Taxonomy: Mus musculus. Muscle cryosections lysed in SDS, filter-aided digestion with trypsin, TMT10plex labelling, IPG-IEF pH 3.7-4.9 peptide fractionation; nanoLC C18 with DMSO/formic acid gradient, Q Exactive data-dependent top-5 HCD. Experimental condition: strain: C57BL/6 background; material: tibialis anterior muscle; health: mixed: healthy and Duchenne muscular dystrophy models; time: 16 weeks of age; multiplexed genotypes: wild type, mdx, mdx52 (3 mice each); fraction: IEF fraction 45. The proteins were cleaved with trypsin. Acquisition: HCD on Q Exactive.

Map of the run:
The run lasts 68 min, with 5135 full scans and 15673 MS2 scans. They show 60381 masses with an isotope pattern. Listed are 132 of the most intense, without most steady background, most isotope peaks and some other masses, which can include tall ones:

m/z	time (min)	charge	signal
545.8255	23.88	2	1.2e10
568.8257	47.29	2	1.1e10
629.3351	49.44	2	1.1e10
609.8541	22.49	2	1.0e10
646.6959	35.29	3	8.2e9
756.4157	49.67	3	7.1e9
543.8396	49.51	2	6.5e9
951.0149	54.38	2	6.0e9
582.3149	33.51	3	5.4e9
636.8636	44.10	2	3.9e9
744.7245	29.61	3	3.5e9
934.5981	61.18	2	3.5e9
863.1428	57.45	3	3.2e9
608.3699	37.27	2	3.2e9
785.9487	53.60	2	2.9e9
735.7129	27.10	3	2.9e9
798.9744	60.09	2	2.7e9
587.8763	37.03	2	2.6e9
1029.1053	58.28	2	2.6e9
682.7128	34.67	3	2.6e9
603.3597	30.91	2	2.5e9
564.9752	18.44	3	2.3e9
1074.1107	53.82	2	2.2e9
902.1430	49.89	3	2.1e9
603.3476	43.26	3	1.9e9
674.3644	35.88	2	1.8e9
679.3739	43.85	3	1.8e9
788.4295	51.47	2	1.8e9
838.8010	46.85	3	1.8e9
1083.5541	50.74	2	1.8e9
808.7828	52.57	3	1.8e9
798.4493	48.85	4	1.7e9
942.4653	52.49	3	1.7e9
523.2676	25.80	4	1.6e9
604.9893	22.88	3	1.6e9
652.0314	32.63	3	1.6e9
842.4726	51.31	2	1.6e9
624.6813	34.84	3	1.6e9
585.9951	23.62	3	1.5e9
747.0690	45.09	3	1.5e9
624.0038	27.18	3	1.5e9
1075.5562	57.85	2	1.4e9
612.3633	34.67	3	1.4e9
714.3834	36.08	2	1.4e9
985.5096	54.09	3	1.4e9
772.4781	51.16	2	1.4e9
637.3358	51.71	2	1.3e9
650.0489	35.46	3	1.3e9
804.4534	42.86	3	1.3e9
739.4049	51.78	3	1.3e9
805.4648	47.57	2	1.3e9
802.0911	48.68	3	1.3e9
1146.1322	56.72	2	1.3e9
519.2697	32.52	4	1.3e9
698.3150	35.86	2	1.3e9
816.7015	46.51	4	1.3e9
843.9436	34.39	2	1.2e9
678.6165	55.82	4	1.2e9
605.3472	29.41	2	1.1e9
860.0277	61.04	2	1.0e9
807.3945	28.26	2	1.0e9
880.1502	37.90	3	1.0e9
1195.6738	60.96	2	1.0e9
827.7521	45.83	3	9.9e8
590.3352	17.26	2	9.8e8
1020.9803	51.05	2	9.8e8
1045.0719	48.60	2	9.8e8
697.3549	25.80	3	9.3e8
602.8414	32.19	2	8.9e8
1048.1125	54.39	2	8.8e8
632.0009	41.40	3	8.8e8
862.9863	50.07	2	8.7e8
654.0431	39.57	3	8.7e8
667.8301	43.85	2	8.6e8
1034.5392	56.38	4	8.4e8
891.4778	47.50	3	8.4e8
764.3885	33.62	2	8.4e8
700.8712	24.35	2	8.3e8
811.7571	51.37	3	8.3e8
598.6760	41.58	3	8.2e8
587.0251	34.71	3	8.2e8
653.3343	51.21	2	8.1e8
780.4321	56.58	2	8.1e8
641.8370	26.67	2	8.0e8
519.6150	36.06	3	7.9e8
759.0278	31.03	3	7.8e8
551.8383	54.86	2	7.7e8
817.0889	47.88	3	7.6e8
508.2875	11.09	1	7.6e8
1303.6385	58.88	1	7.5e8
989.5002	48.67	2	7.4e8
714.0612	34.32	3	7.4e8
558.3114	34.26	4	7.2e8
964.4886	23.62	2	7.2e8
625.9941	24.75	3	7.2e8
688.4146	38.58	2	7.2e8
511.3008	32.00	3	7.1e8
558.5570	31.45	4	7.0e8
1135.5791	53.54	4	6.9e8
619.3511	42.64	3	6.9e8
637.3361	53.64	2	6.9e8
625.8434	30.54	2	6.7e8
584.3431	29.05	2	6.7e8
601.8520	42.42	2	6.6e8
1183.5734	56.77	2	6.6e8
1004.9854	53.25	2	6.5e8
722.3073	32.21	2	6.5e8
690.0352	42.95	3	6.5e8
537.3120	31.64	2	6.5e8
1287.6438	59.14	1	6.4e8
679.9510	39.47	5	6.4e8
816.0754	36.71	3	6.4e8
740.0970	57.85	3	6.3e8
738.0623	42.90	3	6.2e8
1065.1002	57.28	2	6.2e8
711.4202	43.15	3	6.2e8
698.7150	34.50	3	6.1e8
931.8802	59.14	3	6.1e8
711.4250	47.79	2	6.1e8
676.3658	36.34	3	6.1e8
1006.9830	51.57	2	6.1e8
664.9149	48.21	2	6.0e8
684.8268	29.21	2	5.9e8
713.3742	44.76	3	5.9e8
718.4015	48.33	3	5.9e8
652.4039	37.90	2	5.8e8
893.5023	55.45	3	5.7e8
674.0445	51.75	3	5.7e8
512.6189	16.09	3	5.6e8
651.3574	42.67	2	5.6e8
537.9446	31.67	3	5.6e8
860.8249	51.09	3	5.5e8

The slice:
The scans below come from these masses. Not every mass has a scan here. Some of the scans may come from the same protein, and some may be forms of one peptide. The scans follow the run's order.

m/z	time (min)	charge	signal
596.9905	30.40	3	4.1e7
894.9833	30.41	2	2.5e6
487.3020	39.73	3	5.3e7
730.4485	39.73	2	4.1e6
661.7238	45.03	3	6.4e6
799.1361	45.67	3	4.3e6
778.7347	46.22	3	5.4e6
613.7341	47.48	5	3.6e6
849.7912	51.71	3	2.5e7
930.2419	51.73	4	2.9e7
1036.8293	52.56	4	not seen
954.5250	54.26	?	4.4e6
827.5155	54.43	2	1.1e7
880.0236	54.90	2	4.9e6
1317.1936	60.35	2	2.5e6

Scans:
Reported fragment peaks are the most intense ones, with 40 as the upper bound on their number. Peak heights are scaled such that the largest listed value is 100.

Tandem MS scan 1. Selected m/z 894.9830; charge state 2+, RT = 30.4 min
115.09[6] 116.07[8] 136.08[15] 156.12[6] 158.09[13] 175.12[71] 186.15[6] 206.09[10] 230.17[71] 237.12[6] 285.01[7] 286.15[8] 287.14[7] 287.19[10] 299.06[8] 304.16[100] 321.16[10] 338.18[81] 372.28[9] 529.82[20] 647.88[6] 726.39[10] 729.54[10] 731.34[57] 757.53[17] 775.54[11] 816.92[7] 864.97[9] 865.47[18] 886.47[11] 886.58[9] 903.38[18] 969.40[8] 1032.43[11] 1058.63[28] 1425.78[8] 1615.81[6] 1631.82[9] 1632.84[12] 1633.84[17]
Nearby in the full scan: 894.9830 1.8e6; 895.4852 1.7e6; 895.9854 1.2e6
Top candidate: (+229.16)-GLK(+229.16)EGDTYEYR
Confidence: very strong, 99%
Fragment matches:
| m/z | ion |
|---|---|
| 175.12 | y1 |
| 338.18 | y2 |
| 731.34 | y5 |
| 903.38 | y7 |
| 1032.43 | y8 |
| 287.19 | b1 |
| 757.53 | b3 |
| 886.58 | b4 |
| 1058.63 | b6 |
| 529.82 | b6^2 |
| 726.39 | b9^2 |
| 158.09 | y1-NH3 |
| 321.16 | y2-NH3 |
| 372.28 | a2 |
| 729.54 | a3 |
| 886.47 | precursor-NH3^2 |
| 136.08 | immonium Y |
| 230.17 | intact tag |

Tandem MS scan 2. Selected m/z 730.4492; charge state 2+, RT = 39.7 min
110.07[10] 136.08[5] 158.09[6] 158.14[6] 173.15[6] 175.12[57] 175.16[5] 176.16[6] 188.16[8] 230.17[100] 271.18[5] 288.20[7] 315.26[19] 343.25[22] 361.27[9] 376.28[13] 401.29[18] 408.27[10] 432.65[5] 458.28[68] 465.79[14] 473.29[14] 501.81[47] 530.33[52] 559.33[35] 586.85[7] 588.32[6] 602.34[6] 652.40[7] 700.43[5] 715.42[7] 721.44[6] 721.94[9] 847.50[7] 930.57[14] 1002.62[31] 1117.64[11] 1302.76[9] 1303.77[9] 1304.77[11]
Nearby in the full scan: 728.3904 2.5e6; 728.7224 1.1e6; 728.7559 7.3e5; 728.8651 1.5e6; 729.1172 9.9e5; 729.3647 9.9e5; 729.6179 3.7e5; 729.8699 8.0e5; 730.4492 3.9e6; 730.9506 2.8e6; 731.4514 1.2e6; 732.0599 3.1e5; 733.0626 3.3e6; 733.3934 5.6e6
Top candidate: (+229.16)-IN(+0.98)K(+229.16)DELIR
Confidence: very strong, 99%
Fragment matches:
| m/z | ion |
|---|---|
| 175.12 | y1 |
| 288.20 | y2 |
| 401.29 | y3 |
| 530.33 | y4 |
| 1002.62 | y6 |
| 501.81 | y6^2 |
| 1117.64 | y7 |
| 559.33 | y7^2 |
| 343.25 | b1 |
| 458.28 | b2 |
| 930.57 | b4 |
| 465.79 | b4^2 |
| 586.85 | b6^2 |
| 158.09 | y1-NH3 |
| 271.18 | y2-NH3 |
| 315.26 | a1 |
| 721.44 | precursor-H2O^2 |
| 721.94 | precursor-NH3^2 |
| 473.29 | internal N(+0.98)K(+229.16) |
| 588.32 | internal N(+0.98)K(+229.16)D |
| 602.34 | internal K(+229.16)DE |
| 715.42 | internal K(+229.16)DEL |
| 230.17 | intact tag |

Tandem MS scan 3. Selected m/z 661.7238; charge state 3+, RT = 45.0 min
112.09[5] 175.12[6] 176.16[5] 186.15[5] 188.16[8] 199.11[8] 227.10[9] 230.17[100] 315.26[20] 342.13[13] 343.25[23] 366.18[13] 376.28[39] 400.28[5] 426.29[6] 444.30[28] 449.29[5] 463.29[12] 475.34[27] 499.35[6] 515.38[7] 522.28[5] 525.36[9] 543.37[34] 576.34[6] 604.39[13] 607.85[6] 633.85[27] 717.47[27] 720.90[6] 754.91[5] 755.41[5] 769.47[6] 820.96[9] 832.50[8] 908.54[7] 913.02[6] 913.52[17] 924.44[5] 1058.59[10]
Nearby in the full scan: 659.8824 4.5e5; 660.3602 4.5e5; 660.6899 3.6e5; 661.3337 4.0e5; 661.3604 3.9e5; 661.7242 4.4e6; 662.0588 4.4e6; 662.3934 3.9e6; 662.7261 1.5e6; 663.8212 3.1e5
Top candidate: (+229.16)-ITVPERPEDLEVK(+229.16)
Confidence: very strong, 99%
Fragment matches:
| m/z | ion |
|---|---|
| 376.28 | y1 |
| 475.34 | y2 |
| 604.39 | y3 |
| 717.47 | y4 |
| 832.50 | y5 |
| 1058.59 | y7 |
| 607.85 | y8^2 |
| 720.90 | y10^2 |
| 820.96 | y12^2 |
| 343.25 | b1 |
| 444.30 | b2 |
| 543.37 | b3 |
| 769.47 | b5 |
| 463.29 | b6^2 |
| 576.34 | b8^2 |
| 633.85 | b9^2 |
| 754.91 | b11^2 |
| 426.29 | b2-H2O |
| 525.36 | b3-H2O |
| 908.54 | b6-NH3 |
| 315.26 | a1 |
| 515.38 | a3 |
| 199.11 | internal PE-CO |
| 227.10 | internal PE |
| 342.13 | internal PED |
| 112.09 | immonium R-NH3 |
| 230.17 | intact tag |
| 755.41 | b11^2+i |

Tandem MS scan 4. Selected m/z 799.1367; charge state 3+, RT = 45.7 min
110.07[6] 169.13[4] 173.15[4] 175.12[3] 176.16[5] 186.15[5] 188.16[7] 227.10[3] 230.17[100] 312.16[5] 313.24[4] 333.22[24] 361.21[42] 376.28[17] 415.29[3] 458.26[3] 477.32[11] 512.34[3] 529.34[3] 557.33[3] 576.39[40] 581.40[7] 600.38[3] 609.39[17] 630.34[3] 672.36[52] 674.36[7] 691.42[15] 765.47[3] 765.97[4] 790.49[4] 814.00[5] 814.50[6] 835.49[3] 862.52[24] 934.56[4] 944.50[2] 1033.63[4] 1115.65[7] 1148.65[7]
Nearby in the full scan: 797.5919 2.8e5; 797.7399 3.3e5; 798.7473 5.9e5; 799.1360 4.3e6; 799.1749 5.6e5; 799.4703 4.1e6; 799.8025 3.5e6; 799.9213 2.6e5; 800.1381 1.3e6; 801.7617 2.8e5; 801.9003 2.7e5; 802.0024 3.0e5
Top candidate: (+229.16)-MPVDPPGK(+229.16)PEVVDVTK(+229.16)
Confidence: very strong, 99%
Fragment matches:
| m/z | ion |
|---|---|
| 376.28 | y1 |
| 477.32 | y2 |
| 576.39 | y3 |
| 691.42 | y4 |
| 790.49 | y5 |
| 1115.65 | y8 |
| 765.47 | y10^2 |
| 814.00 | y11^2 |
| 862.52 | y12^2 |
| 361.21 | b1 |
| 458.26 | b2 |
| 557.33 | b3 |
| 672.36 | b4 |
| 333.22 | a1 |
| 529.34 | a3 |
| 227.10 | internal PE |
| 312.16 | internal PVD |
| 415.29 | internal GK(+229.16) |
| 512.34 | internal PGK(+229.16) |
| 609.39 | internal PPGK(+229.16) |
| 835.49 | internal PPGK(+229.16)PE |
| 230.17 | intact tag |
| 765.97 | y10^2+i |
| 814.50 | y11^2+i |

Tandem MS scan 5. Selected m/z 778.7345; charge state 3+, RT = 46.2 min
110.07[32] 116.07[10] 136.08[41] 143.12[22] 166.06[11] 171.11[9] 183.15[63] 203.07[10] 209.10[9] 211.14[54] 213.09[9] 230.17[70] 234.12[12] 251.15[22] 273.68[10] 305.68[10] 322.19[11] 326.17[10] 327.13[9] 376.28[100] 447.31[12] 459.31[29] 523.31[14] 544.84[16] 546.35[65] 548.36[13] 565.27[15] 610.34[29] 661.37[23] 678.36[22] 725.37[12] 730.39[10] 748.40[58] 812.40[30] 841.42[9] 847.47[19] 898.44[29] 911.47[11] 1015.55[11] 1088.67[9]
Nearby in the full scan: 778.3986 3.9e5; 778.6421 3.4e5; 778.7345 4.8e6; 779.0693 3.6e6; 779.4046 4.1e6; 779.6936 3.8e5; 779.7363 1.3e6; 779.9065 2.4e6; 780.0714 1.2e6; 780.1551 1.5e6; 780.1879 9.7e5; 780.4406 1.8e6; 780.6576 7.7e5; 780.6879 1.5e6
Top candidate: IHAENLYGISDPLVSDSM(+15.99)K(+229.16)
Confidence: very strong, 99%
Fragment matches:
| m/z | ion |
|---|---|
| 376.28 | y1 |
| 523.31 | y2 |
| 610.34 | y3 |
| 305.68 | y3^2 |
| 725.37 | y4 |
| 812.40 | y5 |
| 911.47 | y6 |
| 251.15 | b2 |
| 322.19 | b3 |
| 565.27 | b5 |
| 678.36 | b6 |
| 841.42 | b7 |
| 898.44 | b8 |
| 459.31 | y2-CH4SO |
| 546.35 | y3-CH4SO |
| 273.68 | y3-CH4SO^2 |
| 661.37 | y4-CH4SO |
| 748.40 | y5-CH4SO |
| 847.47 | y6-CH4SO |
| 143.12 | internal GI-CO |
| 171.11 | internal GI |
| 183.15 | internal PL-CO |
| 203.07 | internal SD |
| 209.10 | internal HA |
| 211.14 | internal PL |
| 213.09 | internal DP |
| 326.17 | internal DPL |
| 110.07 | immonium H |
| 136.08 | immonium Y |
| 230.17 | intact tag |

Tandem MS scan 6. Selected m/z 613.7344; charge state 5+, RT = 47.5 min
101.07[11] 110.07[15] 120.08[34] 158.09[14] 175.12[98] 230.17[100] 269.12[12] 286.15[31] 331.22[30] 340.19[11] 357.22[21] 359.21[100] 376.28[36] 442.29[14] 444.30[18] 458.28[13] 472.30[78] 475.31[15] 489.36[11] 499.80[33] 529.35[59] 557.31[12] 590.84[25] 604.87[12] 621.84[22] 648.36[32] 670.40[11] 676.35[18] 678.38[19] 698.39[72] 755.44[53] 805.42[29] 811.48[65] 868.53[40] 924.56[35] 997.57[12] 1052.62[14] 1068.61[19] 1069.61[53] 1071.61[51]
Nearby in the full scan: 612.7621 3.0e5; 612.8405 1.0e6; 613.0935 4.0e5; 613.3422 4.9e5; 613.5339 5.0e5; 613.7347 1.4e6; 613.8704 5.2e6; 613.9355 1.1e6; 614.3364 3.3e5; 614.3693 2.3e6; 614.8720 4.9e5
Top candidate: (+229.16)-IDW(+31.99)FK(+229.16)DEADVLEDDRTHIK(+229.16)
Confidence: strong, 90%
Fragment matches:
| m/z | ion |
|---|---|
| 376.28 | y1 |
| 489.36 | y2 |
| 442.29 | y5^2 |
| 499.80 | y6^2 |
| 557.31 | y7^2 |
| 621.84 | y8^2 |
| 678.38 | y9^2 |
| 458.28 | b2 |
| 676.35 | b3 |
| 590.84 | b5^2 |
| 648.36 | b6^2 |
| 110.07 | immonium H |
| 120.08 | immonium F |
| 230.17 | intact tag |

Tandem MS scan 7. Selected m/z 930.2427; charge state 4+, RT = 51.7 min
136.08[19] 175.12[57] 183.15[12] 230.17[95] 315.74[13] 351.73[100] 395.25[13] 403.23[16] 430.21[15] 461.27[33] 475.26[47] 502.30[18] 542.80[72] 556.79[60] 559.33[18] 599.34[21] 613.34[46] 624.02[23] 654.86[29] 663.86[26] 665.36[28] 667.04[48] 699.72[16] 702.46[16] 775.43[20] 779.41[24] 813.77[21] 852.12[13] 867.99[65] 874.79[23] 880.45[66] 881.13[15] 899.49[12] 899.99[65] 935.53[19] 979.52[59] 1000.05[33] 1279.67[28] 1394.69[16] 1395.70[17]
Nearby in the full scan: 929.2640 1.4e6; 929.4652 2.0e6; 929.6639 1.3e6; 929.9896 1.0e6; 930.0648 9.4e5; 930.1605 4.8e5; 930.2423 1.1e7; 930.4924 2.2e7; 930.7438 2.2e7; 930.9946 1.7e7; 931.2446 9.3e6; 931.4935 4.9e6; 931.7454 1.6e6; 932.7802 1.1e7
Top candidate: (+229.16)-K(+229.16)DSC(+57.02)YLTWK(+229.16)EPLDDGGSVVTNYVVER
Confidence: very strong, 99%
Fragment matches:
| m/z | ion |
|---|---|
| 175.12 | y1 |
| 403.23 | y3 |
| 502.30 | y4 |
| 665.36 | y5 |
| 779.41 | y6 |
| 880.45 | y7 |
| 979.52 | y8 |
| 1279.67 | y12 |
| 1394.69 | y13 |
| 702.46 | b2 |
| 351.73 | b2^2 |
| 395.25 | b3^2 |
| 475.26 | b4^2 |
| 556.79 | b5^2 |
| 613.34 | b6^2 |
| 663.86 | b7^2 |
| 935.53 | b9^2 |
| 624.02 | b9^3 |
| 1000.05 | b10^2 |
| 667.04 | b10^3 |
| 775.43 | b13^3 |
| 813.77 | b14^3 |
| 654.86 | b7-H2O^2 |
| 136.08 | immonium Y |
| 230.17 | intact tag |
| 1395.70 | y13+i |

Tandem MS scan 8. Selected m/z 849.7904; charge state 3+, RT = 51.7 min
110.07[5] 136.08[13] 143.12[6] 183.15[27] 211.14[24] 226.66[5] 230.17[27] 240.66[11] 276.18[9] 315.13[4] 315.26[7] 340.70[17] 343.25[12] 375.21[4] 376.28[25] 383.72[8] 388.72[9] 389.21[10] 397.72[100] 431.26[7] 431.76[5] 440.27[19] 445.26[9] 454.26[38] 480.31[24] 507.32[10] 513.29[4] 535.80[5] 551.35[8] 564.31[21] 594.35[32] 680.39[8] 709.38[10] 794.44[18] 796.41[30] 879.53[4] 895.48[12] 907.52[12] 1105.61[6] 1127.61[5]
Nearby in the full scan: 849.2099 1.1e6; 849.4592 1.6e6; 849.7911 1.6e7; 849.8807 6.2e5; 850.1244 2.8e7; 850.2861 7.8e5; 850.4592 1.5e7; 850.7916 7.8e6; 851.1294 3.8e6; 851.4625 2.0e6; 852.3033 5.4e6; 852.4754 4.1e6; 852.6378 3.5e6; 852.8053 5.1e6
Top candidate: (+229.16)-IHAENLYGISDPLVSDSMK(+229.16)
Confidence: very strong, 99%
Fragment matches:
| m/z | ion |
|---|---|
| 376.28 | y1 |
| 507.32 | y2 |
| 594.35 | y3 |
| 709.38 | y4 |
| 796.41 | y5 |
| 895.48 | y6 |
| 1105.61 | y8 |
| 343.25 | b1 |
| 480.31 | b2 |
| 240.66 | b2^2 |
| 551.35 | b3 |
| 276.18 | b3^2 |
| 680.39 | b4 |
| 340.70 | b4^2 |
| 794.44 | b5 |
| 397.72 | b5^2 |
| 907.52 | b6 |
| 454.26 | b6^2 |
| 535.80 | b7^2 |
| 1127.61 | b8 |
| 564.31 | b8^2 |
| 388.72 | b5-H2O^2 |
| 389.21 | b5-NH3^2 |
| 445.26 | b6-H2O^2 |
| 315.26 | a1 |
| 879.53 | a6 |
| 183.15 | internal PL-CO |
| 211.14 | internal PL |
| 315.13 | internal AEN |
| 110.07 | immonium H |
| 136.08 | immonium Y |
| 230.17 | intact tag |

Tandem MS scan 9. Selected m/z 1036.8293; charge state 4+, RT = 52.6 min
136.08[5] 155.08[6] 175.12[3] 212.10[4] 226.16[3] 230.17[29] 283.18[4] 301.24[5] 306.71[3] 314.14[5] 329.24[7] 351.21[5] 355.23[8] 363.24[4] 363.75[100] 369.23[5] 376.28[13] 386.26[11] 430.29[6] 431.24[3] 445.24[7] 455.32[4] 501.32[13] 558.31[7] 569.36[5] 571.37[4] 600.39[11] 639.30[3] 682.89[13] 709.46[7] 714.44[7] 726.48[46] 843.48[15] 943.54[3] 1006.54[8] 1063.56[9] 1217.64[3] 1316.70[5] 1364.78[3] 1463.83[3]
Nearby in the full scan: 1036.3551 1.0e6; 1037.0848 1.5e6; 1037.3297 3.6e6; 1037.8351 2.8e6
Top candidate: (+229.16)-VTAVNEYGPGVPTDIPK(+229.16)PVLASDPLSEPDPPRK(+229.16) selected as M+1
Confidence: strong, 90%
Fragment matches:
| m/z | ion |
|---|---|
| 376.28 | y1 |
| 726.48 | y4 |
| 363.75 | y4^2 |
| 1364.78 | y10 |
| 682.89 | y10^2 |
| 1463.83 | y23^2 |
| 329.24 | b1 |
| 430.29 | b2 |
| 501.32 | b3 |
| 600.39 | b4 |
| 714.44 | b5 |
| 843.48 | b6 |
| 1006.54 | b7 |
| 1063.56 | b8 |
| 1217.64 | b10 |
| 1316.70 | b11 |
| 306.71 | y3-NH3^2 |
| 709.46 | y4-NH3 |
| 355.23 | y4-NH3^2 |
| 301.24 | a1 |
| 155.08 | internal GP |
| 212.10 | internal GPG |
| 314.14 | internal PTD |
| 351.21 | internal PPR |
| 455.32 | internal PK(+229.16) |
| 639.30 | internal PLSEPD |
| 136.08 | immonium Y |
| 230.17 | intact tag |

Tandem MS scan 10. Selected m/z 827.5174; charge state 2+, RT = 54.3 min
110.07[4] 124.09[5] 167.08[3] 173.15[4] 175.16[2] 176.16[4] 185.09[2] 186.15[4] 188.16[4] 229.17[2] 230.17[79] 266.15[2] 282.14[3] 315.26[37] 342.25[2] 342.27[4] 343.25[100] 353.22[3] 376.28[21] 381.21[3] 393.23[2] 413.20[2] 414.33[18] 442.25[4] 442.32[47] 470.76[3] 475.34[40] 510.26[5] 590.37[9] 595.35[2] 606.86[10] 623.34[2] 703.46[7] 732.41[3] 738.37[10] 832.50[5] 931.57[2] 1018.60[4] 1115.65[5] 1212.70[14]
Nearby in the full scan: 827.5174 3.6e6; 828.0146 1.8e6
Top candidate: (+229.16)-LVPPSVELDVK(+229.16)
Confidence: very strong, 99%
Fragment matches:
| m/z | ion |
|---|---|
| 376.28 | y1 |
| 475.34 | y2 |
| 590.37 | y3 |
| 703.46 | y4 |
| 832.50 | y5 |
| 931.57 | y6 |
| 1018.60 | y7 |
| 1115.65 | y8 |
| 1212.70 | y9 |
| 606.86 | y9^2 |
| 343.25 | b1 |
| 442.32 | b2 |
| 315.26 | a1 |
| 414.33 | a2 |
| 167.08 | internal PS-H2O |
| 185.09 | internal PS |
| 282.14 | internal PPS |
| 381.21 | internal VPPS |
| 413.20 | internal PSVE |
| 510.26 | internal PPSVE |
| 623.34 | internal PPSVEL |
| 230.17 | intact tag |

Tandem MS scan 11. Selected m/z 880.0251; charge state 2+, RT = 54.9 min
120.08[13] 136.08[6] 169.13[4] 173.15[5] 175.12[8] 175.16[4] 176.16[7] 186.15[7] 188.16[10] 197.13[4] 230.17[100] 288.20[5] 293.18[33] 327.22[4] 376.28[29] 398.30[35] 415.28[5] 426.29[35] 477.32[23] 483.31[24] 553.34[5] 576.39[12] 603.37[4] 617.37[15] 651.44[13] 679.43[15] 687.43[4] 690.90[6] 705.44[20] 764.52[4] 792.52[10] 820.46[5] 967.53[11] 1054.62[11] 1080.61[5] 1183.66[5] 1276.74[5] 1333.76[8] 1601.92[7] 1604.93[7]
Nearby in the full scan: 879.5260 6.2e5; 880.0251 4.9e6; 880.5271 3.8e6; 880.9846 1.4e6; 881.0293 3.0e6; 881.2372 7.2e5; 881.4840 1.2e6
Top candidate: (+229.16)-PVGPVIFDEVTK(+229.16)
Confidence: very strong, 99%
Fragment matches:
| m/z | ion |
|---|---|
| 376.28 | y1 |
| 477.32 | y2 |
| 576.39 | y3 |
| 705.44 | y4 |
| 820.46 | y5 |
| 967.53 | y6 |
| 1080.61 | y7 |
| 1276.74 | y9 |
| 1333.76 | y10 |
| 327.22 | b1 |
| 426.29 | b2 |
| 483.31 | b3 |
| 679.43 | b5 |
| 792.52 | b6 |
| 1054.62 | b8 |
| 1183.66 | b9 |
| 687.43 | y4-H2O |
| 398.30 | a2 |
| 651.44 | a5 |
| 764.52 | a6 |
| 169.13 | internal PV-CO |
| 197.13 | internal PV |
| 120.08 | immonium F |
| 230.17 | intact tag |

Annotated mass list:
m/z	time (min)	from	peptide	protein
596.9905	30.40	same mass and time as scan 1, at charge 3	(+229.16)-GLK(+229.16)EGDTYEYR	Ttn
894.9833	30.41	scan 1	(+229.16)-GLK(+229.16)EGDTYEYR	Ttn
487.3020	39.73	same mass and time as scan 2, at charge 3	(+229.16)-IN(+0.98)K(+229.16)DELIR	Ttn
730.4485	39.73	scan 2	(+229.16)-IN(+0.98)K(+229.16)DELIR	Ttn
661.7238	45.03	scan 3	(+229.16)-ITVPERPEDLEVK(+229.16)	Ttn
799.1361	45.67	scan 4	(+229.16)-MPVDPPGK(+229.16)PEVVDVTK(+229.16)	Ttn
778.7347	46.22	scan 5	IHAENLYGISDPLVSDSM(+15.99)K(+229.16)	Ttn
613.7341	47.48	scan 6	(+229.16)-IDW(+31.99)FK(+229.16)DEADVLEDDRTHIK(+229.16)	Ttn
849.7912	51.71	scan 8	(+229.16)-IHAENLYGISDPLVSDSMK(+229.16)	Ttn
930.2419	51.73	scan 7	(+229.16)-K(+229.16)DSC(+57.02)YLTWK(+229.16)EPLDDGGSVVTNYVVER	Ttn
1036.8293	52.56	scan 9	(+229.16)-VTAVNEYGPGVPTDIPK(+229.16)PVLASDPLSEPDPPRK(+229.16) selected as M+1	Ttn
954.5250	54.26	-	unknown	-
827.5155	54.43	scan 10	(+229.16)-LVPPSVELDVK(+229.16)	Ttn
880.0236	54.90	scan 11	(+229.16)-PVGPVIFDEVTK(+229.16)	Ttn
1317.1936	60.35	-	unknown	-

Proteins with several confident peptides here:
- Scans 1, 2, 3, 4, 5, 6, 7, 8, 9, 10 and 11: 10 peptides of Titin (Ttn, A2ASS6). These scans cover residues 18503-18515, 18569-18579, 18639-18657, 18704-18715, 18775-18793, 19112-19137, 19294-19304, 19642-19649, 20561-20593 and 20977-20992 of its 35213 residues.